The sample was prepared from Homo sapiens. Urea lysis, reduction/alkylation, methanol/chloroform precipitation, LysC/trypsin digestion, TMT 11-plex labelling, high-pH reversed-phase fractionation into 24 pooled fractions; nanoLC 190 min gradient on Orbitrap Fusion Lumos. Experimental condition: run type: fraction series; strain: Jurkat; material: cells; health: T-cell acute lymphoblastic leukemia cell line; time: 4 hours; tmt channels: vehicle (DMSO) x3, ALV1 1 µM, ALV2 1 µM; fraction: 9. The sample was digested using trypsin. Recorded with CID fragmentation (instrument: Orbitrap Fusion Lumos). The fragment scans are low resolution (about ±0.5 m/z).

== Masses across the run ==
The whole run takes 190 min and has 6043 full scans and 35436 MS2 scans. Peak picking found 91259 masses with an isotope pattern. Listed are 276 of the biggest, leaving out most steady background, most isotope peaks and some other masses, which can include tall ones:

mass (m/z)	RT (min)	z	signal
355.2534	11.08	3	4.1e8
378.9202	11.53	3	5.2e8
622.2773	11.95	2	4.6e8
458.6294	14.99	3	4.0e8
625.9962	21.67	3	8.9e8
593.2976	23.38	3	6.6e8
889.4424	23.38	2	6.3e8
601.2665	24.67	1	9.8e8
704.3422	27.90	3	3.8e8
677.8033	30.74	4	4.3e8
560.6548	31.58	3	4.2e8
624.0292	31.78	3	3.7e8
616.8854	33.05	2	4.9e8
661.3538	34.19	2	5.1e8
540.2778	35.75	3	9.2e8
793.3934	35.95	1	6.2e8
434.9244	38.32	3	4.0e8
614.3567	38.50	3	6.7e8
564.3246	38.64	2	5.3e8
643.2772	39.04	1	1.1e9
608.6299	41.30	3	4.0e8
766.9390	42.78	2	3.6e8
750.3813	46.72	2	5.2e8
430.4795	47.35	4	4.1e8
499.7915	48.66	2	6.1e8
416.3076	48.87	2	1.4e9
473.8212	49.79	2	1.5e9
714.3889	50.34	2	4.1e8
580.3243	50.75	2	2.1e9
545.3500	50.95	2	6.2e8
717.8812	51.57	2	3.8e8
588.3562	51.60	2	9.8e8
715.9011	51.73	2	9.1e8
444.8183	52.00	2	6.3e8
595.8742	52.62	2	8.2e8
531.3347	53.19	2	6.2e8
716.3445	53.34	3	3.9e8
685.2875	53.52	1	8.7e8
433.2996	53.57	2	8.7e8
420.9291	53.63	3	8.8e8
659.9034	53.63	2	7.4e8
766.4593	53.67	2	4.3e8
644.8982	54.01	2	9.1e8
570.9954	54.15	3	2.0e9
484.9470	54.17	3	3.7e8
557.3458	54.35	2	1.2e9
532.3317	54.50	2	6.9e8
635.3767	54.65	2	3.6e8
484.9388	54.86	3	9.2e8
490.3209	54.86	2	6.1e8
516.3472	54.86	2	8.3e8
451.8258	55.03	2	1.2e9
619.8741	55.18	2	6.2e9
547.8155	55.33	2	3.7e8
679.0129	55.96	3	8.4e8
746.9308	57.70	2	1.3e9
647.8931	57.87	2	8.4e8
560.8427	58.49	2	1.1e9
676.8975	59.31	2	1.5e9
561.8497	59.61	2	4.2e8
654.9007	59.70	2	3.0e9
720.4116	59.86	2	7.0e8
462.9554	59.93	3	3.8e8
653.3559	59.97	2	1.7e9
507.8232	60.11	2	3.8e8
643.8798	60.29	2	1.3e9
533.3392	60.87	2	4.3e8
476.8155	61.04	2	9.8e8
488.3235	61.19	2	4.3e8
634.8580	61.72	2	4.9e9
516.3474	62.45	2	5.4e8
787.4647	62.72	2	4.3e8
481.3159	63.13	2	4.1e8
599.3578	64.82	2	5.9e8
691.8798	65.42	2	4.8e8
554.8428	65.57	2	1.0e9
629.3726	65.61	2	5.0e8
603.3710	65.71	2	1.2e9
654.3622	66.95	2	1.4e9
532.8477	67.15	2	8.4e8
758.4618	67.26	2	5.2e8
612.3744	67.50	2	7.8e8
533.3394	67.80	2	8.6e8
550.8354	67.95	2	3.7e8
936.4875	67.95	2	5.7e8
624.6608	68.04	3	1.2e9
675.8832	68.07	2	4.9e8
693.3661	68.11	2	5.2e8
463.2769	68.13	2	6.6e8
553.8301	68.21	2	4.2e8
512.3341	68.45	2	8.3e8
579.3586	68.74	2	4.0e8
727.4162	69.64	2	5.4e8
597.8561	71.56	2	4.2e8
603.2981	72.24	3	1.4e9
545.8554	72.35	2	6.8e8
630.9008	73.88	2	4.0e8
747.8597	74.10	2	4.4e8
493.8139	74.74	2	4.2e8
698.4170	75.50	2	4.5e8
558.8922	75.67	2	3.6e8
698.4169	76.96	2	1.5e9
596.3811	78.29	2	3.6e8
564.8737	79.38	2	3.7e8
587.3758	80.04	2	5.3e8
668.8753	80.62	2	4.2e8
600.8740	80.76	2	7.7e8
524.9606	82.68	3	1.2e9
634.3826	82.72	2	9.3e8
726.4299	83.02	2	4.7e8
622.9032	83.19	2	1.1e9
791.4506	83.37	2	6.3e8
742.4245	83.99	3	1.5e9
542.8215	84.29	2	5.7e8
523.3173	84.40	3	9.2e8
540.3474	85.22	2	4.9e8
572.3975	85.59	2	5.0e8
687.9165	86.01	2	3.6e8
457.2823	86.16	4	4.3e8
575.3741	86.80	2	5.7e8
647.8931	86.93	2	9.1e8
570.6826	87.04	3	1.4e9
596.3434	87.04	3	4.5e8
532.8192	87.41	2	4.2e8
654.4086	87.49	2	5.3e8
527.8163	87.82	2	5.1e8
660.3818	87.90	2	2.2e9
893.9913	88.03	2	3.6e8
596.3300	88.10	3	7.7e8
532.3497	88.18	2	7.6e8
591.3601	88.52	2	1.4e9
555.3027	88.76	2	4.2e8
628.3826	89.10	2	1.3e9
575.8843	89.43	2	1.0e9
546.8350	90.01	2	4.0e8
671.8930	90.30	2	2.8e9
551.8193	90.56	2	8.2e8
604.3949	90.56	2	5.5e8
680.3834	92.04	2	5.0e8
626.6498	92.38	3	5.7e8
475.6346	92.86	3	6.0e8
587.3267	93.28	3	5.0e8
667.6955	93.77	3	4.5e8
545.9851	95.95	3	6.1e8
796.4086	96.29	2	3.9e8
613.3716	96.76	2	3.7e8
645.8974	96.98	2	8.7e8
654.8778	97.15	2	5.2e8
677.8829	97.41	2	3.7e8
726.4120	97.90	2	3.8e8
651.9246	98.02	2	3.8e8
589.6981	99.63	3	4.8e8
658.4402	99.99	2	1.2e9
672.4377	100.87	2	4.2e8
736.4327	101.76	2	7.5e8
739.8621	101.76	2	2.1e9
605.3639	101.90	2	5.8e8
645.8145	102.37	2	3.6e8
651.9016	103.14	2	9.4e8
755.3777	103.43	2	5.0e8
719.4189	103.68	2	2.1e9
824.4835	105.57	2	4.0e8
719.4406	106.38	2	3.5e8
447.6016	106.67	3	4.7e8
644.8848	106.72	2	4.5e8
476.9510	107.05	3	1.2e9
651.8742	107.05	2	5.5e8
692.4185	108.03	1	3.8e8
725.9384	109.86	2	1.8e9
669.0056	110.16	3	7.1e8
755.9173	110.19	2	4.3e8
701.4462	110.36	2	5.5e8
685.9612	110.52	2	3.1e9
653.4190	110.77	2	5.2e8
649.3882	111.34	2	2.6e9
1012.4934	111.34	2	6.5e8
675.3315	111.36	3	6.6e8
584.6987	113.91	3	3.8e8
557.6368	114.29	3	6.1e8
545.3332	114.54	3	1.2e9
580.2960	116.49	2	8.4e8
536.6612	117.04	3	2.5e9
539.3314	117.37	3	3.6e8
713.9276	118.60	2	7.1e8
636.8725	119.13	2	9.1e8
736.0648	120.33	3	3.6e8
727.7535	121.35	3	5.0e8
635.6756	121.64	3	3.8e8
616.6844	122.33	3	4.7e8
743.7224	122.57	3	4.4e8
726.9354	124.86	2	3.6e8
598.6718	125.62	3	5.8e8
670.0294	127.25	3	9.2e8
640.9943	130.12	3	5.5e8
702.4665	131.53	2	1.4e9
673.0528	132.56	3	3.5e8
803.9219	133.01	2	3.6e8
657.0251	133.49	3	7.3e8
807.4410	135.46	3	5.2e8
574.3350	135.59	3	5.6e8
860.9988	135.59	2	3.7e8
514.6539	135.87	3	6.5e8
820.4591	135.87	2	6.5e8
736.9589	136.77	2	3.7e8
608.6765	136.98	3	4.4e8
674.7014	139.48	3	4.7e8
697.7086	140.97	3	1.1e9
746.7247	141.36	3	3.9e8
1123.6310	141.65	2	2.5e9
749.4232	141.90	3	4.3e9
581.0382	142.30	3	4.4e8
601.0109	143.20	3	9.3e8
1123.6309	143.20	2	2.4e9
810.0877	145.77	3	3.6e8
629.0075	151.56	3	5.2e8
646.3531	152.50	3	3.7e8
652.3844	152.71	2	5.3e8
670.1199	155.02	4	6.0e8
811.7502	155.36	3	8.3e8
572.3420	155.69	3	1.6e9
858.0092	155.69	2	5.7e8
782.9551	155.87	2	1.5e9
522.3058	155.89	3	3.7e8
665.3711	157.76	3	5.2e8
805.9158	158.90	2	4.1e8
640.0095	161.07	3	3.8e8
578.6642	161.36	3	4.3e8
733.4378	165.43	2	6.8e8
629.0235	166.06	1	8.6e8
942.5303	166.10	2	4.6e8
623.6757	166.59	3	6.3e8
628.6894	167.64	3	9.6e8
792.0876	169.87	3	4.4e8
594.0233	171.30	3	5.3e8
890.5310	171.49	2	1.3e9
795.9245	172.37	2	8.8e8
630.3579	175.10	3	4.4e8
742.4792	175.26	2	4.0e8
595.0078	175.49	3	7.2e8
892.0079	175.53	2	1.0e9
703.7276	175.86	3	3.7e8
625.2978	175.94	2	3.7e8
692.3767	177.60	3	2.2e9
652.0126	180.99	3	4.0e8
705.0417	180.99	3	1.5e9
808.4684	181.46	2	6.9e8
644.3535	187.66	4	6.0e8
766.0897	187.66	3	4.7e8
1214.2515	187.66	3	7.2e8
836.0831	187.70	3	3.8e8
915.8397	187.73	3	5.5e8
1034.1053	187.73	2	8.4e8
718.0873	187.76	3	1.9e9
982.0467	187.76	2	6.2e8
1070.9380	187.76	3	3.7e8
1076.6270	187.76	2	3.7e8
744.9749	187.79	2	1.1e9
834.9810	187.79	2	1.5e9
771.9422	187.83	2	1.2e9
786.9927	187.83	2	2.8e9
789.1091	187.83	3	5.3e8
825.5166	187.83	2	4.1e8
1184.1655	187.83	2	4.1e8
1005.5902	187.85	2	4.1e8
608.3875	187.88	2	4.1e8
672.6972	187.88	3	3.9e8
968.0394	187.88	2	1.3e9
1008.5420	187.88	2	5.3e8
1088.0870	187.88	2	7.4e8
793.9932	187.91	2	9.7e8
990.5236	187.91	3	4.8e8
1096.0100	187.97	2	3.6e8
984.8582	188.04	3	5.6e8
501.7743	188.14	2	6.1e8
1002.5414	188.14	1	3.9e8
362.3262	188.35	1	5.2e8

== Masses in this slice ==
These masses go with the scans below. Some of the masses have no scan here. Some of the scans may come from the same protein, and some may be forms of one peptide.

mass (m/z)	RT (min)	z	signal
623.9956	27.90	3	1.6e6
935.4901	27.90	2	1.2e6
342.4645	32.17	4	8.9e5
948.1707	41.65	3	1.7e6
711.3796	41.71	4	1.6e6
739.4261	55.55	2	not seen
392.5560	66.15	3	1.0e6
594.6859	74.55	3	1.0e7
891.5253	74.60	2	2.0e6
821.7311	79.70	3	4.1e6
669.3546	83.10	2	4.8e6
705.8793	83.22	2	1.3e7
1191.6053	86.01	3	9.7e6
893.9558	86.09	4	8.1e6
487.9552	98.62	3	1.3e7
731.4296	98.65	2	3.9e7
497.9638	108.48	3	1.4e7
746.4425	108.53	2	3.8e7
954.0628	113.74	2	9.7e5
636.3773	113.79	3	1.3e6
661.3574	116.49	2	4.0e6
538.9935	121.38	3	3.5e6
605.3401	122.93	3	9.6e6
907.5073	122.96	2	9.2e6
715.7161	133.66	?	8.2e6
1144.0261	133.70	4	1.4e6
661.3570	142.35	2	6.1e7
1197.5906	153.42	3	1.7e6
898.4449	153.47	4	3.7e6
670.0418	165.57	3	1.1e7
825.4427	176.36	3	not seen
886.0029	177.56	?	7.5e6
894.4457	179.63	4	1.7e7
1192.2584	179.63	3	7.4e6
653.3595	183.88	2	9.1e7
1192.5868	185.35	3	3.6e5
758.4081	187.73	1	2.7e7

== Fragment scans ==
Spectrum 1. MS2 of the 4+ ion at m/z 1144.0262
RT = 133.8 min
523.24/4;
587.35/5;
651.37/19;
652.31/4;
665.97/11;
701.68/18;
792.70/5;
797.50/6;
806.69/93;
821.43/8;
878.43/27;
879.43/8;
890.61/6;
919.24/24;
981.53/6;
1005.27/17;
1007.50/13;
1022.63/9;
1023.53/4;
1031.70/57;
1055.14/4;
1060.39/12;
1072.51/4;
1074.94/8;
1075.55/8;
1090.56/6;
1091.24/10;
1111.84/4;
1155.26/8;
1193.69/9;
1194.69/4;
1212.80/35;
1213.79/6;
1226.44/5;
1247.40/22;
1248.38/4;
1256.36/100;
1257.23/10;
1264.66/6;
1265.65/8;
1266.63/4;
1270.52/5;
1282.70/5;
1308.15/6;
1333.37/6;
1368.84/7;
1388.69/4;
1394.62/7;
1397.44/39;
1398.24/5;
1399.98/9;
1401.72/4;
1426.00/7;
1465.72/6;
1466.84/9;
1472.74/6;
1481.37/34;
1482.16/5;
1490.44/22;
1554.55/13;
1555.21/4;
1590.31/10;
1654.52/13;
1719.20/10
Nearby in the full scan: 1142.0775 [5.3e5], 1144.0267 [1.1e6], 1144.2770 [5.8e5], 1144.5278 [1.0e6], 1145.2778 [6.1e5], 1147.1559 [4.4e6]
Top hit: [TMT6plex]-TLFC[Carbamidomethyl]TEVLHAPLPQGDGNEDSPGQGEQAEEEEGGIQM[Oxidation]NSR via the M+1 peak
P(correct): 0.95
Lower-ranked matches: none close
Protein: Folliculin (FLCN, Q8NFG4)
Peak identities: 523.24 is y4 | 651.37 is y5 | 652.31 is y5 isotope | 665.97 is b9(2+) | 701.68 is b10(2+) | 806.69 is b12(2+) | 821.43 is y7 | 878.43 is y8 | 879.43 is y8 isotope | 890.61 is y16(2+) | 919.24 is b14(2+) | 981.53 is b6 | 1005.27 is b16(2+) | 1007.50 is y9 | 1031.70 is y19(2+) | 1074.94 is y20(2+) | 1090.56 is b18(2+) | 1155.26 is b19(2+) | 1193.69 is b8 | 1194.69 is b8 isotope | 1212.80 is b20(2+) | 1247.40 is b21-18(2+) or y11-18 | 1256.36 is b21(2+) | 1265.65 is y11 | 1266.63 is y11 isotope | 1282.70 is y24(2+) | 1333.37 is b23(2+) | 1368.84 is y26(2+) | 1394.62 is y12 | 1397.44 is b24(2+) | 1401.72 is b10 | 1426.00 is b25(2+) | 1465.72 is y13 | 1481.37 is y28(2+) | 1490.44 is b26(2+) | 1554.55 is b27(2+) | 1654.52 is b29(2+) | 1719.20 is b30(2+)

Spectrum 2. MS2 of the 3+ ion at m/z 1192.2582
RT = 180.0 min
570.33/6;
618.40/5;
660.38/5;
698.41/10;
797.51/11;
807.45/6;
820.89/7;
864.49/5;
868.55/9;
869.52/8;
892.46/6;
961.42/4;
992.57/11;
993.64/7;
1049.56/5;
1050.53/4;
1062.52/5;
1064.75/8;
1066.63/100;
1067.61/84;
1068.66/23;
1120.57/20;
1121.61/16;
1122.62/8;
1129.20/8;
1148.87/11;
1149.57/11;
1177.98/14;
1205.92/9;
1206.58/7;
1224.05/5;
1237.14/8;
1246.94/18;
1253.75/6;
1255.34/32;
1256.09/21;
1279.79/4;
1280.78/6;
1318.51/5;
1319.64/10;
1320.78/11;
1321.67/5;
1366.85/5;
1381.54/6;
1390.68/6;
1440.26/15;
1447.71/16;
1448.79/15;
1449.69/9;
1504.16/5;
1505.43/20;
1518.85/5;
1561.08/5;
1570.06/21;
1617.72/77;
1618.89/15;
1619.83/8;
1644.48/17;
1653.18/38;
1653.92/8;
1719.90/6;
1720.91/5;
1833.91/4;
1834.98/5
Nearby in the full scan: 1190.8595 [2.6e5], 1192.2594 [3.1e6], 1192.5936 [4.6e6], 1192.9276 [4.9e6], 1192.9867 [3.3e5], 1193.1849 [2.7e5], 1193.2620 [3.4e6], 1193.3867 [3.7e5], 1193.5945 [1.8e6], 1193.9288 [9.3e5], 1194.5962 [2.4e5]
Top hit: [TMT6plex]-LAMDFGGAGAAQQGLTDSC[Carbamidomethyl]QSGGVPTAVQNLAPR
P(correct): 0.99
Lower-ranked matches: none close
Protein: Polyadenylate-binding protein 4 (PABPC4, Q13310)
Peak identities: 570.33 is y5 | 660.38 is b4 | 698.41 is y6 | 797.51 is y7 | 807.45 is b5 | 864.49 is b6 | 868.55 is y8 | 992.57 is b8 | 993.64 is b8 isotope | 1049.56 is b9 | 1050.53 is b9 isotope | 1064.75 is y21(2+) | 1066.63 is y10 | 1067.61 is y10 isotope | 1120.57 is b10 | 1121.61 is b10 isotope | 1148.87 is b21(2+) | 1205.92 is b23(2+) | 1255.34 is b24(2+) | 1279.79 is y13 | 1319.64 is b12 | 1366.85 is y14 | 1447.71 is b13 | 1448.79 is b13 isotope | 1617.72 is b15 | 1618.89 is b15 isotope | 1833.91 is b17 | 1834.98 is b17 isotope

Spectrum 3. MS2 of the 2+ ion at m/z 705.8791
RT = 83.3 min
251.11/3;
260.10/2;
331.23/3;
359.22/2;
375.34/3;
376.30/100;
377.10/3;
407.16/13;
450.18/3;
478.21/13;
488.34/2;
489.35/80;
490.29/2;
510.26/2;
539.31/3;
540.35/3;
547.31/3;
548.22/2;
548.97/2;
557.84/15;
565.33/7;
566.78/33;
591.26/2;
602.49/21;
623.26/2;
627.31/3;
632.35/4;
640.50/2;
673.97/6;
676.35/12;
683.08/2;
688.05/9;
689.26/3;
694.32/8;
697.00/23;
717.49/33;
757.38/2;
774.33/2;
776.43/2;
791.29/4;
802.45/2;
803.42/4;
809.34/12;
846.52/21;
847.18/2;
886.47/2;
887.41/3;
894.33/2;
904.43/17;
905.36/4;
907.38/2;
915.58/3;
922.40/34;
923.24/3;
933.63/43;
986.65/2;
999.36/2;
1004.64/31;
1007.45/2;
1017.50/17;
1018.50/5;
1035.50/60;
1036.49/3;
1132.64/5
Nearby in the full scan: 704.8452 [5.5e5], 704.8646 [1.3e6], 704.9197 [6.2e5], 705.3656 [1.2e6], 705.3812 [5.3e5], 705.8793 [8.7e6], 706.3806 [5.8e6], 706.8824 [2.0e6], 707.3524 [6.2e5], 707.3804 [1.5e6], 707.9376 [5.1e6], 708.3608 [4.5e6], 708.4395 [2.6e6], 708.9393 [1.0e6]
Top hit: FMQASEDLLK[TMT6plex]
P(correct): 0.99
Lower-ranked matches: none close
Protein: Nucleoside diphosphate kinase A (NME1, P15531) (or a close relative)
Peak identities: 251.11 is a2 | 359.22 is y1-17 | 376.30 is y1 | 407.16 is b3 | 450.18 is a4 | 478.21 is b4 | 489.35 is y2 | 490.29 is y2 isotope | 547.31 is b5-18 | 557.84 is y8-18(2+) | 565.33 is b5 | 566.78 is y8(2+) | 602.49 is y3 | 632.35 is y9(2+) | 676.35 is b6-18 | 694.32 is b6 | 697.00 is parent-18(2+) | 717.49 is y4 | 791.29 is b7-18 | 809.34 is b7 | 846.52 is y5 | 904.43 is b8-18 | 915.58 is y6-18 | 922.40 is b8 | 923.24 is b8 isotope | 933.63 is y6 | 986.65 is y7-18 | 1004.64 is y7 | 1017.50 is b9-18 | 1035.50 is b9 | 1036.49 is b9 isotope | 1132.64 is y8

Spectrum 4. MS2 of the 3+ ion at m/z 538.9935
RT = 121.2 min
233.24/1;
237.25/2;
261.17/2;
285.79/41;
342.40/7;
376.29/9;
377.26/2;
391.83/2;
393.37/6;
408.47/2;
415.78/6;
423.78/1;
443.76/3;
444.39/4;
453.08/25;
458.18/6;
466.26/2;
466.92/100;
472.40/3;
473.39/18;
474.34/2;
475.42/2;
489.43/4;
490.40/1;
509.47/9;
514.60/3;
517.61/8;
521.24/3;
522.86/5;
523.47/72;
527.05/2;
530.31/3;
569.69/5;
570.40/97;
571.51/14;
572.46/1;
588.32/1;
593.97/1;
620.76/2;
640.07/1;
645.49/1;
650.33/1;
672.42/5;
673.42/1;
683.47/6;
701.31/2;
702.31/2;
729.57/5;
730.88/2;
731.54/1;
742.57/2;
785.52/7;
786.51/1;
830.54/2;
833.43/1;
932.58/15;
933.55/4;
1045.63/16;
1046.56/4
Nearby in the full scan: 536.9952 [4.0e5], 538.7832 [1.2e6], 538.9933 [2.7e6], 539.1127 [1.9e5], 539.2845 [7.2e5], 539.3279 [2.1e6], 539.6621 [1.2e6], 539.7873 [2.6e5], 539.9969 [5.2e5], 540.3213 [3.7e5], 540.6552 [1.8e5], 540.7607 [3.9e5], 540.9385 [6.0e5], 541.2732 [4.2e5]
Top hit: [TMT6plex]-SANGLLM[Oxidation]LPPK[TMT6plex]
P(correct): 0.99
Lower-ranked matches: none close
Protein: Gephyrin (GPHN, Q9NQX3)
Peak identities: 237.25 is y2(2+) | 285.79 is y3(2+) | 342.40 is y4(2+) | 376.29 is y1 | 377.26 is y1 isotope | 393.37 is b6(2+) | 415.78 is y5(2+) | 466.92 is b7(2+) | 472.40 is y6(2+) | 473.39 is y2 | 523.47 is b8(2+) | 570.40 is y3 | 571.51 is y3 isotope | 672.42 is b5 | 673.42 is b5 isotope | 683.47 is y4 | 785.52 is b6 | 786.51 is b6 isotope | 830.54 is y5 | 932.58 is b7 | 933.55 is b7 isotope | 1045.63 is b8 | 1046.56 is b8 isotope

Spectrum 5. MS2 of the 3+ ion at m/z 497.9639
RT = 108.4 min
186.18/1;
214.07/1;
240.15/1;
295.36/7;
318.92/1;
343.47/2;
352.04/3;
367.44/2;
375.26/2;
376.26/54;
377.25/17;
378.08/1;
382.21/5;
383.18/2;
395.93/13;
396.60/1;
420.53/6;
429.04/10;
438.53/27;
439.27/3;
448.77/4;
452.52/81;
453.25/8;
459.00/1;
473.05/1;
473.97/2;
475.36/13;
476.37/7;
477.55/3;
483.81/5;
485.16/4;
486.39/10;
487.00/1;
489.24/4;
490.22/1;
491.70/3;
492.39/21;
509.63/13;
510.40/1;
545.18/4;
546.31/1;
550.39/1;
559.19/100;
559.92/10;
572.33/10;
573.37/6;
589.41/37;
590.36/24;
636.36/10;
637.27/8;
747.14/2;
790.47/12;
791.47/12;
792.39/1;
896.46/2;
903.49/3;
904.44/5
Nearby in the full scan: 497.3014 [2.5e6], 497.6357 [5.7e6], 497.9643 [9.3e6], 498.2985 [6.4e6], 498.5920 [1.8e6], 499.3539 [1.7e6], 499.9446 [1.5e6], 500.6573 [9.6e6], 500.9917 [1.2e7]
Top hit: [TMT6plex]-FVC[Carbamidomethyl]PGINVK[TMT6plex]
P(correct): 0.99
Lower-ranked matches: none close
Protein: Glucocorticoid modulatory element-binding protein 1 (GMEB1, Q9Y692) (or a close relative)
Peak identities: 295.36 is y3(2+) | 352.04 is y4(2+) | 367.44 is b4(2+) | 376.26 is y1 | 395.93 is b5(2+) | 429.04 is y6(2+) | 452.52 is b6(2+) | 475.36 is y2 | 509.63 is b7(2+) | 559.19 is b8(2+) | 572.33 is y3-17 | 589.41 is y3 | 636.36 is b3 | 790.47 is b5 | 903.49 is b6

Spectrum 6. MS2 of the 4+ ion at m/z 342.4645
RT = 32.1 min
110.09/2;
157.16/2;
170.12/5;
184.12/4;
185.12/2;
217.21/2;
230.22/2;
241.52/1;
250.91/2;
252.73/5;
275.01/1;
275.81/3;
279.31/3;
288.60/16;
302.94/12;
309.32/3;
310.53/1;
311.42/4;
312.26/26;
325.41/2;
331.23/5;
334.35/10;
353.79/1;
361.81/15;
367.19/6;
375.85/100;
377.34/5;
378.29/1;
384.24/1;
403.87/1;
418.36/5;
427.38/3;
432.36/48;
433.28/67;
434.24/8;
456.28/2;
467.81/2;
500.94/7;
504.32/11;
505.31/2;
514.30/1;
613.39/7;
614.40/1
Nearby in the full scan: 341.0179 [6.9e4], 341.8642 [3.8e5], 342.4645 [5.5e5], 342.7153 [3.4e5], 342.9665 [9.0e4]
Top hit: [TMT6plex]-HFVHLAGK[TMT6plex]
P(correct): 0.99
Lower-ranked matches: none close
Protein: Glucocorticoid modulatory element-binding protein 1 (GMEB1, Q9Y692)
Peak identities: 110.09 is imm H | 184.12 is b1(2+) | 217.21 is y2(2+) | 288.60 is b5(3+) | 309.32 is y4(2+) | 312.26 is b6(3+) | 334.35 is y7(3+) | 367.19 is b1 | 375.85 is b4(2+) | 427.38 is y6(2+) | 432.36 is b5(2+) | 433.28 is y2 | 434.24 is y2 isotope | 467.81 is b6(2+) | 500.94 is y7(2+) | 504.32 is y3 | 505.31 is y3 isotope | 613.39 is b3 | 614.40 is b3 isotope

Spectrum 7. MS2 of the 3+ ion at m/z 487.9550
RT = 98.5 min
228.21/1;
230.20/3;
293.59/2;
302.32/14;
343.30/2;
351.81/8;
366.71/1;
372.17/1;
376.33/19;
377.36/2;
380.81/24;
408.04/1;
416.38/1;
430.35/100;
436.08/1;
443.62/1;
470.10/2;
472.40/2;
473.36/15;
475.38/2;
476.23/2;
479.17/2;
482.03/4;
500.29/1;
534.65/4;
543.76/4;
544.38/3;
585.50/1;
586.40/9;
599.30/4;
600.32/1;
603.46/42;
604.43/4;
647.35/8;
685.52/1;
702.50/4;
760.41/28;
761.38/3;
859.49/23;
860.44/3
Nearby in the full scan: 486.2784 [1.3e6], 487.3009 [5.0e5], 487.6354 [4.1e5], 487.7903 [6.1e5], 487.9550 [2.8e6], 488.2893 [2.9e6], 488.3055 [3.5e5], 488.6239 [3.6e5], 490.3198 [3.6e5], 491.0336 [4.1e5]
Top hit: [TMT6plex]-DGMNIVLNK[TMT6plex]
P(correct): 0.99
Lower-ranked matches: none close
Protein: Integrator complex subunit 3 (INTS3, Q68E01)
Peak identities: 302.32 is y3(2+) | 351.81 is y4(2+) | 376.33 is y1 | 377.36 is y1 isotope | 380.81 is b5(2+) | 430.35 is b6(2+) | 472.40 is y2-18 | 473.36 is y2-17 | 482.03 is parent-18(3+) | 543.76 is b8(2+) | 586.40 is y3-17 | 603.46 is y3 | 604.43 is y3 isotope | 647.35 is b4 | 702.50 is y4 | 760.41 is b5 | 761.38 is b5 isotope | 859.49 is b6 | 860.44 is b6 isotope

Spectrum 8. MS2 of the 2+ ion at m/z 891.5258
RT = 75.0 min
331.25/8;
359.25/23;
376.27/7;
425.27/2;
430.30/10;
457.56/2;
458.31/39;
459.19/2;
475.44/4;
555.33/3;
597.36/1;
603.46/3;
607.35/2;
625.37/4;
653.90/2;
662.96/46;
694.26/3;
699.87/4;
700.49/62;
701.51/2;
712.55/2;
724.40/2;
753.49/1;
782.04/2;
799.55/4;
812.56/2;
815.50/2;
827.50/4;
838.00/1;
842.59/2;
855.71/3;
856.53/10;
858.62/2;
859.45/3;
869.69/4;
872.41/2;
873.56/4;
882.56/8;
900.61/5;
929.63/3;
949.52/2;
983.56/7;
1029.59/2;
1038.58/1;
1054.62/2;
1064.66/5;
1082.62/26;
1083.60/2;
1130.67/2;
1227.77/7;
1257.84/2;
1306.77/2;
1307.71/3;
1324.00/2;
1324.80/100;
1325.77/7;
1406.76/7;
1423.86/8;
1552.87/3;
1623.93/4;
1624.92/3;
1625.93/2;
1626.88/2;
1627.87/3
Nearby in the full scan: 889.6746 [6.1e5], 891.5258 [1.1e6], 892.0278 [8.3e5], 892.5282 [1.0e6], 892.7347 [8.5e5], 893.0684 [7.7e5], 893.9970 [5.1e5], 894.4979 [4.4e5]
Top hit: [TMT6plex]-EVPPTETVPQVK[TMT6plex]
P(correct): 0.99
Lower-ranked matches: none close
Protein: REST corepressor 1 (RCOR1, Q9UKL0)
Peak identities: 331.25 is a1 | 359.25 is b1 | 376.27 is y1 | 430.30 is a2 | 458.31 is b2 | 459.19 is b2 isotope | 475.44 is y2 | 555.33 is b3 | 603.46 is y3 | 662.96 is y10(2+) | 700.49 is y4 | 701.51 is y4 isotope | 712.55 is y11(2+) | 753.49 is b5 | 799.55 is y5 | 900.61 is y6 | 983.56 is b7 | 1029.59 is y7 | 1054.62 is a8 | 1064.66 is b8-18 | 1082.62 is b8 | 1083.60 is b8 isotope | 1130.67 is y8 | 1227.77 is y9 | 1306.77 is y10-18 | 1307.71 is b10 | 1324.80 is y10 | 1325.77 is y10 isotope | 1406.76 is b11 | 1423.86 is y11

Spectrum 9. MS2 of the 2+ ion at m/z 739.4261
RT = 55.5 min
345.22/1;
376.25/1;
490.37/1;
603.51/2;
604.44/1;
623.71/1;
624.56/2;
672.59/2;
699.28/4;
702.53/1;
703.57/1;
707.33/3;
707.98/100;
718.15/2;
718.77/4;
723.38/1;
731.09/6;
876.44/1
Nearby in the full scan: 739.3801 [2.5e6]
Top hit: [TMT6plex]-DGM[Oxidation]NIVLNK[TMT6plex]
P(correct): 0.80
Lower-ranked matches: [TMT6plex]-TWSGDVINK[TMT6plex], 0.05
More than one sequence is compatible with the scan.
Protein: Integrator complex subunit 3 (INTS3, Q68E01), if the peptide is right
Peak identities (best match): 490.37 is y2

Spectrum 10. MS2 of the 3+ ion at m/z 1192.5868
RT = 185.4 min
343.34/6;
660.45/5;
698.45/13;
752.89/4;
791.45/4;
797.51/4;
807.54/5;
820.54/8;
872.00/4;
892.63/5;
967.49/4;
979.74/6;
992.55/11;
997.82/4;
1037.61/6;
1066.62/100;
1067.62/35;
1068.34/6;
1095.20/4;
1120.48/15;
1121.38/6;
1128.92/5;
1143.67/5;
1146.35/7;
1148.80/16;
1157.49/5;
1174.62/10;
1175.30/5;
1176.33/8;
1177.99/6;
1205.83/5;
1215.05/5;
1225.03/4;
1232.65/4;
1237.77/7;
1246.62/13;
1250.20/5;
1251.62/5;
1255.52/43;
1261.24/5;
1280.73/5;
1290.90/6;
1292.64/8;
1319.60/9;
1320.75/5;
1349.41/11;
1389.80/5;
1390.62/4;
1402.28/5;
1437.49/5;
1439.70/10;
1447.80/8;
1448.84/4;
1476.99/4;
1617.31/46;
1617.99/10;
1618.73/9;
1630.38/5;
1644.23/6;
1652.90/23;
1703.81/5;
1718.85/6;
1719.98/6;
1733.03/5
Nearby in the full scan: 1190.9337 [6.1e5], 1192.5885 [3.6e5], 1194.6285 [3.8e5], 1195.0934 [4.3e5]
Against scan 2, the neutral mass is about 0.99 Da heavier. Recurring here: that scan's b8, b10, b12, b13, b24(2+), y6, y7 and y10.
Top hit: [TMT6plex]-LAMDFGGAGAAQQGLTDSC[Carbamidomethyl]Q[Deamidated]SGGVPTAVQNLAPR
P(correct): 0.50
Lower-ranked matches: [TMT6plex]-LAMDFGGAGAAQQ[Deamidated]GLTDSC[Carbamidomethyl]QSGGVPTAVQNLAPR, 0.05; [TMT6plex]-LAMDFGGAGAAQ[Deamidated]QGLTDSC[Carbamidomethyl]QSGGVPTAVQNLAPR, 0.05
These differ only in where the modification sits.
Protein: Polyadenylate-binding protein 4 (PABPC4, Q13310), if the peptide is right
Peak identities (best match): 660.45 is b4 | 698.45 is y6 | 797.51 is y7 | 807.54 is b5 | 872.00 is y17(2+) | 992.55 is b8 | 1066.62 is y10 | 1067.62 is y10 isotope | 1120.48 is b10 | 1121.38 is b10 isotope | 1148.80 is y11-17 or b21(2+) | 1174.62 is b11-17 | 1246.62 is b24-18(2+) | 1255.52 is b24(2+) | 1292.64 is y26(2+) | 1319.60 is b12 | 1320.75 is b12 isotope | 1439.70 is b28(2+) | 1447.80 is b13 | 1448.84 is b13 isotope | 1617.31 is y33(2+) or b31(2+) | 1652.90 is b32(2+) | 1718.85 is b16 | 1719.98 is b16 isotope

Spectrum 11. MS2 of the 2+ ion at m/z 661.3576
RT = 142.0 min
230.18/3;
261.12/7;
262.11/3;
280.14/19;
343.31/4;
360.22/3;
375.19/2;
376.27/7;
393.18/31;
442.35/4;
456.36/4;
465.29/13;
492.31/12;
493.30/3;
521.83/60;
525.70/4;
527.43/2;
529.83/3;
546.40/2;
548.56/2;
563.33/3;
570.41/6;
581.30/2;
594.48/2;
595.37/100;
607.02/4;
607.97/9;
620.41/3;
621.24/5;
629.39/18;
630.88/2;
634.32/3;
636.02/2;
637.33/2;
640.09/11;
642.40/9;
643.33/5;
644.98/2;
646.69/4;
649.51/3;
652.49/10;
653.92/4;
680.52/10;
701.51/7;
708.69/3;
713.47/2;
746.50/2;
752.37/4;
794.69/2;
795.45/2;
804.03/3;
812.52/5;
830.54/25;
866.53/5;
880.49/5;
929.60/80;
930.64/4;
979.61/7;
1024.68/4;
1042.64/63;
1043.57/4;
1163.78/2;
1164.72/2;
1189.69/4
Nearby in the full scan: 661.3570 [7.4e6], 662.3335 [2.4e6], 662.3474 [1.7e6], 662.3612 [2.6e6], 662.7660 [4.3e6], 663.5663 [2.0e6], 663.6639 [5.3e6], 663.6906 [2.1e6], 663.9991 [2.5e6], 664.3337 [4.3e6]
Top hit: [TMT6plex]-LVQMEVLM[Oxidation]N
P(correct): 0.99
Lower-ranked matches: none close
Protein: Nuclear pore complex protein Nup93 (NUP93, Q8N1F7)
Peak identities: 280.14 is y2 | 343.31 is b1 | 375.19 is y3-18 | 376.27 is y3-17 | 393.18 is y3 | 442.35 is b2 | 492.31 is y4 | 493.30 is y4 isotope | 570.41 is b3 | 652.49 is parent-18(2+) | 701.51 is b4 | 752.37 is y6 | 812.52 is b5-18 | 830.54 is b5 | 880.49 is y7 | 929.60 is b6 | 930.64 is b6 isotope | 979.61 is y8 | 1024.68 is b7-18 | 1042.64 is b7 | 1043.57 is b7 isotope | 1189.69 is b8

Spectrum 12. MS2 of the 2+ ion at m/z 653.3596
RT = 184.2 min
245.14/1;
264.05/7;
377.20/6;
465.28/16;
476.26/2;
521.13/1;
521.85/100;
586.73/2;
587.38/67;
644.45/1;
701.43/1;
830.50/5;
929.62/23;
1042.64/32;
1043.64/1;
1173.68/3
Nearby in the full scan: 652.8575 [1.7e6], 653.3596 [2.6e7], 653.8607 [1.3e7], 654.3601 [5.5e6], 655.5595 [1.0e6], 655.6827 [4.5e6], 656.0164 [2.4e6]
Relative to scan 11, this peptide measures about 16.00 Da lighter. Shared peaks include that scan's b4, b5, b6 and b7. Shifted by that mass: that scan's b8 to 1173.68, y2 to 264.05, y3 to 377.20, y4 to 476.26.
Top hit: [TMT6plex]-LVQMEVLMN
P(correct): 0.99
Lower-ranked matches: none close
Protein: Nuclear pore complex protein Nup93 (NUP93, Q8N1F7)
Peak identities: 264.05 is y2 | 377.20 is y3 | 465.28 is b6(2+) | 476.26 is y4 | 701.43 is b4 | 830.50 is b5 | 929.62 is b6 | 1042.64 is b7 | 1043.64 is b7 isotope | 1173.68 is b8

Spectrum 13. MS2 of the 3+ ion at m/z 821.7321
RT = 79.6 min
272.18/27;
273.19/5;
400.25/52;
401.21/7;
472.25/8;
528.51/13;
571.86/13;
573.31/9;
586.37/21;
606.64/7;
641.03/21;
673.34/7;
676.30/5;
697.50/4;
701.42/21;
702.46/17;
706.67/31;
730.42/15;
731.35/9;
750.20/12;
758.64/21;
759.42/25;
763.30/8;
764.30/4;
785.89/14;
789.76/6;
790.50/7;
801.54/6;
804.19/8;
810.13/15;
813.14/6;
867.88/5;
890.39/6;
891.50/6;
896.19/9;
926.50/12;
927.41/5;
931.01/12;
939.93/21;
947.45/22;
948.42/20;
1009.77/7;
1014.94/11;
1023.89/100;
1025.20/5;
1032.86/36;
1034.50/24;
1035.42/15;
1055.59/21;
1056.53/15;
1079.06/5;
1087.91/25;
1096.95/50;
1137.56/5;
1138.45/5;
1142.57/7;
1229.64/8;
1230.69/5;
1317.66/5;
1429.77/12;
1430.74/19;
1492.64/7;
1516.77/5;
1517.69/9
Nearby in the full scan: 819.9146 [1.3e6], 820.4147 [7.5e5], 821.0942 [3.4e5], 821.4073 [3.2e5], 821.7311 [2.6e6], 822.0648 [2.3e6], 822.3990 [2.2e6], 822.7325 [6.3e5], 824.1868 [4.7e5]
Top hit: [TMT6plex]-ELTQGPAESSSLSGC[Carbamidomethyl]GSWQPR
P(correct): 0.99
Lower-ranked matches: none close
Protein: Folliculin (FLCN, Q8NFG4)
Peak identities: 272.18 is y2 | 400.25 is y3 | 401.21 is y3 isotope | 472.25 is b2 | 528.51 is b8(2+) | 571.86 is b9(2+) | 573.31 is b3 | 586.37 is y4 | 673.34 is y5 | 701.42 is b4 | 706.67 is b12-18(2+) | 730.42 is y6 | 731.35 is y6 isotope | 750.20 is b13-18(2+) | 890.39 is y7 | 896.19 is b16(2+) | 926.50 is b7 | 927.41 is b7 isotope | 939.93 is b17(2+) | 947.45 is y8 | 1023.89 is b18-18(2+) | 1032.86 is b18(2+) | 1034.50 is y9 | 1035.42 is y9 isotope | 1055.59 is b8 | 1056.53 is b8 isotope | 1096.95 is b19(2+) | 1142.57 is b9 | 1229.64 is b10 | 1230.69 is b10 isotope | 1429.77 is b12 | 1516.77 is b13

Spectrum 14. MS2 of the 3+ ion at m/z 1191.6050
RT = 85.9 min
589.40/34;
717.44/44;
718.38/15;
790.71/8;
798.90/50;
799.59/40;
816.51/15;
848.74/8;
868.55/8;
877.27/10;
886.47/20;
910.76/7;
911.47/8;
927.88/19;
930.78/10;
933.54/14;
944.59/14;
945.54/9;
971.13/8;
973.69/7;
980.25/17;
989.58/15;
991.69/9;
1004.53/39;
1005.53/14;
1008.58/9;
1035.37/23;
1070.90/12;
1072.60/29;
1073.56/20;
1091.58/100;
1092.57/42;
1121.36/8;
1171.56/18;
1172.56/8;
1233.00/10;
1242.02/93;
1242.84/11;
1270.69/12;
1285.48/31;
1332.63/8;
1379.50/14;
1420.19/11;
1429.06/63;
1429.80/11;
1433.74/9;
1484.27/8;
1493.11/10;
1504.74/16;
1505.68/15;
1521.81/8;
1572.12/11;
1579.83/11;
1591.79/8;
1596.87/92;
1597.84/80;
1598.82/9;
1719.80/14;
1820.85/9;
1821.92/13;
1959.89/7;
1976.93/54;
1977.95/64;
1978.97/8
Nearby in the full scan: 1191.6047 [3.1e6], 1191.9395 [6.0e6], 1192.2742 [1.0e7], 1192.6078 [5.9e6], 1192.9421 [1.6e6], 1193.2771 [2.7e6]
Top hit: [TMT6plex]-ASETVSEASPGSTASQTGVPTQVVQQVQGTQQR
P(correct): 0.99
Lower-ranked matches: none close
Protein: MHC class II regulatory factor RFX1 (RFX1, P22670)
Peak identities: 589.40 is y5 | 717.44 is y6 or b5 | 798.90 is y14(2+) | 816.51 is y7 | 848.74 is y15(2+) | 877.27 is y16(2+) | 910.76 is b17(2+) | 927.88 is y17(2+) | 933.54 is b7 | 944.59 is y8 | 945.54 is y8 isotope | 980.25 is b19-18(2+) | 991.69 is y18(2+) | 1004.53 is b8 | 1005.53 is b8 isotope | 1035.37 is y19(2+) | 1070.90 is y20(2+) | 1072.60 is y9 | 1091.58 is b9 | 1092.57 is b9 isotope | 1121.36 is y21(2+) | 1171.56 is y10 | 1172.56 is y10 isotope | 1242.02 is y24(2+) | 1270.69 is y11 | 1285.48 is y25(2+) | 1332.63 is b12 | 1379.50 is b26(2+) | 1429.06 is y28(2+) or b27(2+) | 1433.74 is b13 | 1493.11 is b28(2+) | 1504.74 is b14 | 1505.68 is b14 isotope | 1572.12 is b30(2+) | 1579.83 is y14-17 | 1591.79 is b15 | 1596.87 is y14 | 1597.84 is y14 isotope | 1719.80 is b16 | 1820.85 is b17 | 1959.89 is b19-17 | 1976.93 is b19 | 1977.95 is b19 isotope

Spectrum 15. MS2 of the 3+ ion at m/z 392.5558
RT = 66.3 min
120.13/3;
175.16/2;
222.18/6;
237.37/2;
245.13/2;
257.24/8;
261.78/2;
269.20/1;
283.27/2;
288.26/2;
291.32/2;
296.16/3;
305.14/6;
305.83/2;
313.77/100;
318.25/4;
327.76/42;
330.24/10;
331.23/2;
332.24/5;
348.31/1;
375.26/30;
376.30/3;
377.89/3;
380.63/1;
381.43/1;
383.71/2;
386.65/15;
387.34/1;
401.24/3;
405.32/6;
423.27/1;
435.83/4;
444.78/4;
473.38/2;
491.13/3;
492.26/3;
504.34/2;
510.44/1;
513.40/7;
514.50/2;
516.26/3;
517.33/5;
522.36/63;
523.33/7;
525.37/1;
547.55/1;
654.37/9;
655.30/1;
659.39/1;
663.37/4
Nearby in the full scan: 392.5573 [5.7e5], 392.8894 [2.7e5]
Top hit: [TMT6plex]-TWHFSIR
P(correct): 0.99
Lower-ranked matches: none close
Protein: LIM domain-binding protein 1 (LDB1, Q86U70)
Peak identities: 120.13 is imm F | 175.16 is y1 | 288.26 is y2 | 327.76 is b3(2+) | 330.24 is y5(2+) | 375.26 is y3 | 376.30 is y3 isotope | 386.65 is parent-18(3+) | 401.24 is b4(2+) | 444.78 is b5(2+) | 517.33 is b2 | 522.36 is y4 | 523.33 is y4 isotope | 654.37 is b3 | 655.30 is b3 isotope

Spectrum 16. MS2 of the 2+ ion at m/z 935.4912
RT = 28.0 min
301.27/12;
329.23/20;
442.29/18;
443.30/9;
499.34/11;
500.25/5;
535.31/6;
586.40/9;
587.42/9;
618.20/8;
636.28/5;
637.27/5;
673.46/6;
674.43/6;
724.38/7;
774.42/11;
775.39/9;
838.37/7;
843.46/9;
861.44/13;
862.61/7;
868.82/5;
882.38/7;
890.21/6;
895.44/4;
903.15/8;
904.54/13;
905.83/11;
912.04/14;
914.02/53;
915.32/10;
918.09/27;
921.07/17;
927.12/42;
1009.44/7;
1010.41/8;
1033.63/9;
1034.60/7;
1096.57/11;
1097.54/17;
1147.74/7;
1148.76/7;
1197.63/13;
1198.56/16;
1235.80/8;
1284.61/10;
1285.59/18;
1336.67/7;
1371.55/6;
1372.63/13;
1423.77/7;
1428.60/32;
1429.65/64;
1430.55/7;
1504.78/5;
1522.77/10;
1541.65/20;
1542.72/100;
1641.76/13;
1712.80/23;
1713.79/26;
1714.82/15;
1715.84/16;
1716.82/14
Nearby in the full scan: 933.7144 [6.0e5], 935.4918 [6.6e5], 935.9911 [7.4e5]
Top hit: [TMT6plex]-VLGSSTSATNSTSVSSR
P(correct): 0.99
Lower-ranked matches: none close
Protein: PCNA-associated factor (PCLAF, Q15004)
Peak identities: 301.27 is a1 | 329.23 is b1 | 442.29 is b2 | 499.34 is b3 | 535.31 is y5 | 586.40 is b4 | 618.20 is y6-18 | 636.28 is y6 | 673.46 is b5 | 774.42 is b6 | 843.46 is b7-18 | 861.44 is b7 | 862.61 is b7 isotope | 904.54 is a8 | 1009.44 is y10 | 1033.63 is b9 | 1034.60 is b9 isotope | 1096.57 is y11 | 1147.74 is b10 | 1197.63 is y12 | 1284.61 is y13 | 1371.55 is y14 | 1428.60 is y15 | 1504.78 is b14-17 | 1541.65 is y16

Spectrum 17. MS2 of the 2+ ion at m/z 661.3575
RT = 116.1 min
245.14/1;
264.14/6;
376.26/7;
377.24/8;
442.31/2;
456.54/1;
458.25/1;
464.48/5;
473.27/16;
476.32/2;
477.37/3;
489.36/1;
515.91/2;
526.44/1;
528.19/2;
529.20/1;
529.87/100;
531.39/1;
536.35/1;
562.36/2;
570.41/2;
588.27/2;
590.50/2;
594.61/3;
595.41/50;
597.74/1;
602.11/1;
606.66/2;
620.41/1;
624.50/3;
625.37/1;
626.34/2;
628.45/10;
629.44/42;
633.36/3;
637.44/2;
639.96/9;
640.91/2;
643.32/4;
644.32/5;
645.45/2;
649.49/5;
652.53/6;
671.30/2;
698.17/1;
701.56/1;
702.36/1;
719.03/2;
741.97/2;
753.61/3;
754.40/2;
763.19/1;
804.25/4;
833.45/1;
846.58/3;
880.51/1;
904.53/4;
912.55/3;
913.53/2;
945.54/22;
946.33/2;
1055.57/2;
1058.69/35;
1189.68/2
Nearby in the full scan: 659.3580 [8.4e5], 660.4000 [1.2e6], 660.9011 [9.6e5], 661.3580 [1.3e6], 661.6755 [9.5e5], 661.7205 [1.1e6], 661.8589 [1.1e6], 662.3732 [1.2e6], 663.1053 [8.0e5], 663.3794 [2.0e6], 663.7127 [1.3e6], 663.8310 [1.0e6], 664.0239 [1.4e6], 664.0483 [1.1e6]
Against scan 12, the neutral mass is about 16.00 Da heavier. The peaks in common include scan 12's y2 and y3. Moved by the same mass: that scan's b5 to 846.58, b6 to 945.54, b7 to 1058.69, b8 to 1189.68.
Top hit: [TMT6plex]-LVQM[Oxidation]EVLMN
P(correct): 0.99
Lower-ranked matches: none close
Protein: Nuclear pore complex protein Nup93 (NUP93, Q8N1F7)
Peak identities: 264.14 is y2 | 377.24 is y3 | 570.41 is b3 | 652.53 is parent-18(2+) | 846.58 is b5 | 945.54 is b6 | 1058.69 is b7 | 1189.68 is b8

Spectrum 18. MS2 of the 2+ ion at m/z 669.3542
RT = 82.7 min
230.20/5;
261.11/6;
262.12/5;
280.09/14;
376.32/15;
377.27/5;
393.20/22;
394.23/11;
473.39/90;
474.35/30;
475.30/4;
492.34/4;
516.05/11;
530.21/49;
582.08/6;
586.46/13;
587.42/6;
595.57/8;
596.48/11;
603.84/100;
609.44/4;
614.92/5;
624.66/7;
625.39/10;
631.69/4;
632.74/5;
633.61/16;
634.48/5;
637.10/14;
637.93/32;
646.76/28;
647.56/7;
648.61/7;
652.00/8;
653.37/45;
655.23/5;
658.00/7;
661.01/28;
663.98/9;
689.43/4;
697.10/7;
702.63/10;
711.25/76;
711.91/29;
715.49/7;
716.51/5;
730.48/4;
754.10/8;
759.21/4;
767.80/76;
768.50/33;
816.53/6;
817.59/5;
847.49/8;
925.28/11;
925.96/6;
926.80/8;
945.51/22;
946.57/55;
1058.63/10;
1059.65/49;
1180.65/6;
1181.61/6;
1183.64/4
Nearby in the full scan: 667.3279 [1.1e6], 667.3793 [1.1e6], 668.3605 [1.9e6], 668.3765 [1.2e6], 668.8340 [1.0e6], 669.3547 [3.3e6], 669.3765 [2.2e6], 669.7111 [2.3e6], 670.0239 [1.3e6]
Compared with scan 11, this peptide measures about 15.99 Da heavier. Shared peaks include scan 11's y2, y3 and y4. Shifted by that mass: that scan's b6 to 945.51, b7 to 1058.63, y6 to 768.50.
Top hit: [TMT6plex]-LVQM[Oxidation]EVLM[Oxidation]N
P(correct): 0.98
Lower-ranked matches: none close
Protein: Nuclear pore complex protein Nup93 (NUP93, Q8N1F7)
Peak identities: 280.09 is y2 | 393.20 is y3 | 492.34 is y4 | 689.43 is a4 | 768.50 is y6 | 945.51 is b6 | 1058.63 is b7

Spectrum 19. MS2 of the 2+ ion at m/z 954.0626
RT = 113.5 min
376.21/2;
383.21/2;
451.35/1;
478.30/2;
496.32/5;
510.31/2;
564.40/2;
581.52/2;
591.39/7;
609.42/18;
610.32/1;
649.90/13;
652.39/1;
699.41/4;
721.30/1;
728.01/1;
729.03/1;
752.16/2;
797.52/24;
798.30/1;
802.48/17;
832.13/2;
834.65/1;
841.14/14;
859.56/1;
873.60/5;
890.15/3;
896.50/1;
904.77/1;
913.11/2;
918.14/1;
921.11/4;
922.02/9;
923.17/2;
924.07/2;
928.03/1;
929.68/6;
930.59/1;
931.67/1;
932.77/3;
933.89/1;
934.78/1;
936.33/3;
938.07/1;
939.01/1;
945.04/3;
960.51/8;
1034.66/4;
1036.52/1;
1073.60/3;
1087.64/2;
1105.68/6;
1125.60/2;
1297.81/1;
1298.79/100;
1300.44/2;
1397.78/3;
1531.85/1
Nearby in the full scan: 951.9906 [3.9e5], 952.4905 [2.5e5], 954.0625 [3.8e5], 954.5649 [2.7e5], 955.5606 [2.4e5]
Top hit: LLSPVVPQISAPQSNK[TMT6plex]
P(correct): 0.99
Lower-ranked matches: none close
Protein: Nuclear pore complex protein Nup93 (NUP93, Q8N1F7)
Peak identities: 581.52 is a6 | 591.39 is b6-18 | 609.42 is b6 | 610.32 is b6 isotope | 649.90 is y10(2+) | 699.41 is y11(2+) | 797.52 is y13(2+) | 802.48 is y5 | 841.14 is y14(2+) | 873.60 is y6 | 929.68 is b9-18 | 945.04 is parent-18(2+) | 960.51 is y7 | 1034.66 is b10 | 1073.60 is y8 | 1087.64 is b11-18 | 1105.68 is b11 | 1298.79 is y10 | 1397.78 is y11 | 1531.85 is b15

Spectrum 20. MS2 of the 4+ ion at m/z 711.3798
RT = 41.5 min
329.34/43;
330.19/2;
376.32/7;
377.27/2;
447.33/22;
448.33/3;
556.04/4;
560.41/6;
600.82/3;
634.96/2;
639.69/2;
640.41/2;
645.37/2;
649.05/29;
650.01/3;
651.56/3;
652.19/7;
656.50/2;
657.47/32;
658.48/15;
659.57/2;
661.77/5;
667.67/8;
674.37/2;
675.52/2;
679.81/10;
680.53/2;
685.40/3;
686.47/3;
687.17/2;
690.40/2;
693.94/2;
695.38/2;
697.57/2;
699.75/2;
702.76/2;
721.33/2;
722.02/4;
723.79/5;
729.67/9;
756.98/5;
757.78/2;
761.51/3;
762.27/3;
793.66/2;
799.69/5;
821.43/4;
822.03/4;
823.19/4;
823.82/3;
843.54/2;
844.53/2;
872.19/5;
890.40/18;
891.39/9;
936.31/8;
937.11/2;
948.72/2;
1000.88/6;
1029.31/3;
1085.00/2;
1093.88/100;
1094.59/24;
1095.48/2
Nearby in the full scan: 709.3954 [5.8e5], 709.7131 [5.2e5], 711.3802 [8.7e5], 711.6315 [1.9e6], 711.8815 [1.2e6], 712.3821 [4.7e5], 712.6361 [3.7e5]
Top hit: [TMT6plex]-EEEGSEPPK[TMT6plex]AETQEGEPIAK[TMT6plex]
P(correct): 0.99
Lower-ranked matches: none close
Protein: Peptidyl-prolyl cis-trans isomerase E (PPIE, Q9UNP9)
Peak identities: 329.34 is y4(2+) | 376.32 is y1 | 377.27 is y1 isotope | 447.33 is y2 | 448.33 is y2 isotope | 560.41 is y3 | 640.41 is y4-17 | 657.47 is y4 | 658.48 is y4 isotope | 674.37 is b4 | 756.98 is b10(2+) | 821.43 is b11(2+) | 843.54 is y6 | 890.40 is b6 | 891.39 is b6 isotope | 1093.88 is b16(2+)

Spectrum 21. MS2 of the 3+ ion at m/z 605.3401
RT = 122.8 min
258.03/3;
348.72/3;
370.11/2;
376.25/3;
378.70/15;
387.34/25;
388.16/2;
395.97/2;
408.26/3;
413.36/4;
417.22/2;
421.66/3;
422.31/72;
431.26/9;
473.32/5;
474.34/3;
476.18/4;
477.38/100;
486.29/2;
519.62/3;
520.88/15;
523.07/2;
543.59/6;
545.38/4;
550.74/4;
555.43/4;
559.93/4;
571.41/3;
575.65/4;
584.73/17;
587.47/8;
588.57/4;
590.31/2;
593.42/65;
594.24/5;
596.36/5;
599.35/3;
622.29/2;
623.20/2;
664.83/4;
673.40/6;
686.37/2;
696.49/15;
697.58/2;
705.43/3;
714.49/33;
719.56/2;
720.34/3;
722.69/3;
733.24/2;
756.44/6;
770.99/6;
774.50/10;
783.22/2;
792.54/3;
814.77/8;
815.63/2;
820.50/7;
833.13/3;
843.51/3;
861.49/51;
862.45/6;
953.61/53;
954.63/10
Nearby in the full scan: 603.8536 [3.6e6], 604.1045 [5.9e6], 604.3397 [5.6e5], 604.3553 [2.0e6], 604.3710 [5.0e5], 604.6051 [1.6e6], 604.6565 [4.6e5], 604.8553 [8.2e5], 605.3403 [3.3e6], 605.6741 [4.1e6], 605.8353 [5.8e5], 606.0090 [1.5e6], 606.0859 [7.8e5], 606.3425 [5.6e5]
Top hit: [TMT6plex]-SLDQTSPC[Carbamidomethyl]PLVLVR
P(correct): 0.99
Lower-ranked matches: none close
Protein: Dynamin-binding protein (DNMBP, Q6XZF7)
Peak identities: 387.34 is y3 | 388.16 is y3 isotope | 431.26 is b6(2+) | 477.38 is y8(2+) | 520.88 is y9(2+) | 545.38 is b3 | 571.41 is y10(2+) | 664.83 is b10(2+) | 673.40 is b4 | 696.49 is y6 | 697.58 is y6 isotope | 714.49 is b11(2+) | 756.44 is b5-18 | 770.99 is b12(2+) | 774.50 is b5 | 820.50 is b13(2+) | 843.51 is b6-18 | 861.49 is b6 | 862.45 is b6 isotope | 953.61 is y8 | 954.63 is y8 isotope

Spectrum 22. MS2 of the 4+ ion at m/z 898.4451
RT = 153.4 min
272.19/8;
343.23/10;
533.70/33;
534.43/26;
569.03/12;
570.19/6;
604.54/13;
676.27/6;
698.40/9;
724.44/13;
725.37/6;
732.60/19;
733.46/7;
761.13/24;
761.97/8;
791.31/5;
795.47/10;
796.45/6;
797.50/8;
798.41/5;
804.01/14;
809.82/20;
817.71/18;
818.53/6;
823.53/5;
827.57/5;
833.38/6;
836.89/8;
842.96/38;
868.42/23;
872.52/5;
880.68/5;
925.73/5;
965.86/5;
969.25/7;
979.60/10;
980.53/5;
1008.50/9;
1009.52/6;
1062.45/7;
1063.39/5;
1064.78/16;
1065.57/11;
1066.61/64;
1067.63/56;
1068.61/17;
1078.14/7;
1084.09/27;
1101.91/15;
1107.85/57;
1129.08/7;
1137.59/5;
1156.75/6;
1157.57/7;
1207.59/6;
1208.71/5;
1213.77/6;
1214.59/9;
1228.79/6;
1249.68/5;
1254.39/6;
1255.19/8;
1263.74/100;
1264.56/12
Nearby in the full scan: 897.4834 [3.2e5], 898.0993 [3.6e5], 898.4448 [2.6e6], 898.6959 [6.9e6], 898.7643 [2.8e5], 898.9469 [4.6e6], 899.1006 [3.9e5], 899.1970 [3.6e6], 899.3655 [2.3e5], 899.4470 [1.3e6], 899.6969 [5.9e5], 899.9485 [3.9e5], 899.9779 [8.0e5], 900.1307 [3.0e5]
Relative to scan 2, this peptide measures about 16.00 Da heavier. Shared peaks include scan 2's y6, y7, y8, y10 and y21(2+). Moved by the same mass, divided by the ion's charge: scan 2's b4 to 676.27, b5 to 823.53, b8 to 1008.50, b21(2+) to 1156.75, b23(2+) to 1213.77.
Top hit: [TMT6plex]-LAM[Oxidation]DFGGAGAAQQGLTDSC[Carbamidomethyl]QSGGVPTAVQNLAPR
P(correct): 0.99
Lower-ranked matches: none close
Protein: Polyadenylate-binding protein 4 (PABPC4, Q13310)
Peak identities: 272.19 is y2 | 343.23 is y3 or b1 | 533.70 is y10(2+) or b9(2+) | 569.03 is b10(2+) | 604.54 is b11(2+) | 676.27 is b4 | 698.40 is y6 | 732.60 is b13(2+) | 761.13 is b14(2+) | 795.47 is a5 | 797.50 is y7 | 798.41 is y7 isotope | 823.53 is b5 | 868.42 is y8 | 979.60 is y19(2+) | 1008.50 is b8 | 1009.52 is b8 isotope | 1064.78 is y21(2+) | 1066.61 is y10 | 1156.75 is b21(2+) | 1207.59 is b11 | 1208.71 is b11 isotope | 1213.77 is b23(2+) | 1263.74 is y25(2+)

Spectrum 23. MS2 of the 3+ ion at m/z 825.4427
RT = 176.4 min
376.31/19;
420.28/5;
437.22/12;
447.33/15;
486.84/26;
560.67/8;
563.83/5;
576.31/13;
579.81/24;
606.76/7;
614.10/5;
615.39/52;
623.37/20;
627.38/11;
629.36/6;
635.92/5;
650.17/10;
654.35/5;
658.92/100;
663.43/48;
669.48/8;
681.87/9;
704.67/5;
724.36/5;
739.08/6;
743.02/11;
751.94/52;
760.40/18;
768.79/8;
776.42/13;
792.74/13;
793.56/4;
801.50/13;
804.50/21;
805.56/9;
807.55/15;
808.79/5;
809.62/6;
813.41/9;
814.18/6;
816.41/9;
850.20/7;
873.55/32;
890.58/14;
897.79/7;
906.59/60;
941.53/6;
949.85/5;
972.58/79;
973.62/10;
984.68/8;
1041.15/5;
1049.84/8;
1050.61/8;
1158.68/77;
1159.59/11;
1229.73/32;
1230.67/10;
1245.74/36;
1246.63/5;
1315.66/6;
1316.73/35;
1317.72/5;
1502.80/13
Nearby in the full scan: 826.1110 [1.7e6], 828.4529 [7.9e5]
Top hit: [TMT6plex]-DNLGMLVWSPNQNLSEAK[TMT6plex]
P(correct): 0.99
Lower-ranked matches: none close
Protein: REST corepressor 1 (RCOR1, Q9UKL0)
Peak identities: 376.31 is y1 | 447.33 is y2 | 486.84 is b7(2+) | 576.31 is y3 | 579.81 is b8(2+) | 615.39 is y9(2+) | 623.37 is b9(2+) | 629.36 is b4 | 658.92 is y10(2+) | 663.43 is y4 | 743.02 is y11-18(2+) | 751.94 is y11(2+) | 760.40 is b5 | 776.42 is y5 | 801.50 is y12(2+) | 850.20 is b13(2+) | 873.55 is b6 | 890.58 is y6 | 906.59 is b14(2+) | 972.58 is b7 | 973.62 is b7 isotope | 1041.15 is b17-18(2+) | 1158.68 is b8 | 1159.59 is b8 isotope | 1229.73 is y9 | 1230.67 is y9 isotope | 1245.74 is b9 | 1246.63 is b9 isotope | 1316.73 is y10 | 1317.72 is y10 isotope | 1502.80 is y11

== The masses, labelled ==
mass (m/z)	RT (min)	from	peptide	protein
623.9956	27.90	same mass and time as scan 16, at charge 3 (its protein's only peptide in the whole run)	[TMT6plex]-VLGSSTSATNSTSVSSR	PCLAF (rests on one peptide)
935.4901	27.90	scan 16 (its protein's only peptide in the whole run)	[TMT6plex]-VLGSSTSATNSTSVSSR	PCLAF (rests on one peptide)
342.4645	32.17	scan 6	[TMT6plex]-HFVHLAGK[TMT6plex]	GMEB1
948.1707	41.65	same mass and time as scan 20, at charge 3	[TMT6plex]-EEEGSEPPK[TMT6plex]AETQEGEPIAK[TMT6plex]	PPIE
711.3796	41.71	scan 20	[TMT6plex]-EEEGSEPPK[TMT6plex]AETQEGEPIAK[TMT6plex]	PPIE
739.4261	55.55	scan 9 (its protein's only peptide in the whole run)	[TMT6plex]-DGM[Oxidation]NIVLNK[TMT6plex] (uncertain)	INTS3, if the peptide is right (rests on one peptide)
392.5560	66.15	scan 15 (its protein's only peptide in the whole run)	[TMT6plex]-TWHFSIR	LDB1 (rests on one peptide)
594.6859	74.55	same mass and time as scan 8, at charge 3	[TMT6plex]-EVPPTETVPQVK[TMT6plex]	RCOR1
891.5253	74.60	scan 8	[TMT6plex]-EVPPTETVPQVK[TMT6plex]	RCOR1
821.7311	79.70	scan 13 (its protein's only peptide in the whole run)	[TMT6plex]-ELTQGPAESSSLSGC[Carbamidomethyl]GSWQPR	FLCN (rests on one peptide)
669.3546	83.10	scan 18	[TMT6plex]-LVQM[Oxidation]EVLM[Oxidation]N	NUP93
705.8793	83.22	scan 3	FMQASEDLLK[TMT6plex]	NME1 (or a close relative)
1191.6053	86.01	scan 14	[TMT6plex]-ASETVSEASPGSTASQTGVPTQVVQQVQGTQQR	RFX1
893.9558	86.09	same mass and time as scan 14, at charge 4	[TMT6plex]-ASETVSEASPGSTASQTGVPTQVVQQVQGTQQR	RFX1
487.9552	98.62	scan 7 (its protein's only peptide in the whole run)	[TMT6plex]-DGMNIVLNK[TMT6plex]	INTS3 (rests on one peptide)
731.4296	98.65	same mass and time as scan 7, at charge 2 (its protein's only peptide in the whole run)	[TMT6plex]-DGMNIVLNK[TMT6plex]	INTS3 (rests on one peptide)
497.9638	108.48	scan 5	[TMT6plex]-FVC[Carbamidomethyl]PGINVK[TMT6plex]	GMEB1 (or a close relative)
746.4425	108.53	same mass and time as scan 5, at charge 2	[TMT6plex]-FVC[Carbamidomethyl]PGINVK[TMT6plex]	GMEB1 (or a close relative)
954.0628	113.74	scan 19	LLSPVVPQISAPQSNK[TMT6plex]	NUP93
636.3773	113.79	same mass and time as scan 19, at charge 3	LLSPVVPQISAPQSNK[TMT6plex]	NUP93
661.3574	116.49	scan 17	[TMT6plex]-LVQM[Oxidation]EVLMN	NUP93
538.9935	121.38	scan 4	[TMT6plex]-SANGLLM[Oxidation]LPPK[TMT6plex]	GPHN
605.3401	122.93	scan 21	[TMT6plex]-SLDQTSPC[Carbamidomethyl]PLVLVR	DNMBP
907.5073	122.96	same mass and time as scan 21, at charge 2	[TMT6plex]-SLDQTSPC[Carbamidomethyl]PLVLVR	DNMBP
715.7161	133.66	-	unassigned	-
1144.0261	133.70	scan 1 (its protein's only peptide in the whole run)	[TMT6plex]-TLFC[Carbamidomethyl]TEVLHAPLPQGDGNEDSPGQGEQAEEEEGGIQM[Oxidation]NSR via the M+1 peak	FLCN (rests on one peptide)
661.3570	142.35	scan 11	[TMT6plex]-LVQMEVLM[Oxidation]N	NUP93
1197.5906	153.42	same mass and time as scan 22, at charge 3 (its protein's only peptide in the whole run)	[TMT6plex]-LAM[Oxidation]DFGGAGAAQQGLTDSC[Carbamidomethyl]QSGGVPTAVQNLAPR	PABPC4 (rests on one peptide)
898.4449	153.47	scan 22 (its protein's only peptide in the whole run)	[TMT6plex]-LAM[Oxidation]DFGGAGAAQQGLTDSC[Carbamidomethyl]QSGGVPTAVQNLAPR	PABPC4 (rests on one peptide)
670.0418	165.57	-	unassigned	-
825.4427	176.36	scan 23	[TMT6plex]-DNLGMLVWSPNQNLSEAK[TMT6plex]	RCOR1
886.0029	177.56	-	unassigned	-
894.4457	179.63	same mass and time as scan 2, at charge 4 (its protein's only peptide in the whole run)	[TMT6plex]-LAMDFGGAGAAQQGLTDSC[Carbamidomethyl]QSGGVPTAVQNLAPR	PABPC4 (rests on one peptide)
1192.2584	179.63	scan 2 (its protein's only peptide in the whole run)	[TMT6plex]-LAMDFGGAGAAQQGLTDSC[Carbamidomethyl]QSGGVPTAVQNLAPR	PABPC4 (rests on one peptide)
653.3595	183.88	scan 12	[TMT6plex]-LVQMEVLMN	NUP93
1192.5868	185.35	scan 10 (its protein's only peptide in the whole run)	[TMT6plex]-LAMDFGGAGAAQQGLTDSC[Carbamidomethyl]Q[Deamidated]SGGVPTAVQNLAPR (uncertain)	PABPC4, if the peptide is right (rests on one peptide)
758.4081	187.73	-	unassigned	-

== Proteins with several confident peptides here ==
- Scans 1 and 13: 2 peptides of Folliculin (FLCN, Q8NFG4). These scans cover residues 18-57 and 321-341 of its 579 residues.
- Scans 5 and 6: 2 peptides of Glucocorticoid modulatory element-binding protein 1 (GMEB1, Q9Y692). These scans cover residues 111-119 and 132-139 of its 573 residues. 1 of the peptides could also come from a close relative.
- Scans 8 and 23: 2 peptides of REST corepressor 1 (RCOR1, Q9UKL0). These scans cover residues 131-148 and 286-297 of its 485 residues.
- Scans 11, 12, 17, 18 and 19: 2 peptides of Nuclear pore complex protein Nup93 (NUP93, Q8N1F7). These scans cover residues 645-660 and 811-819 of its 819 residues.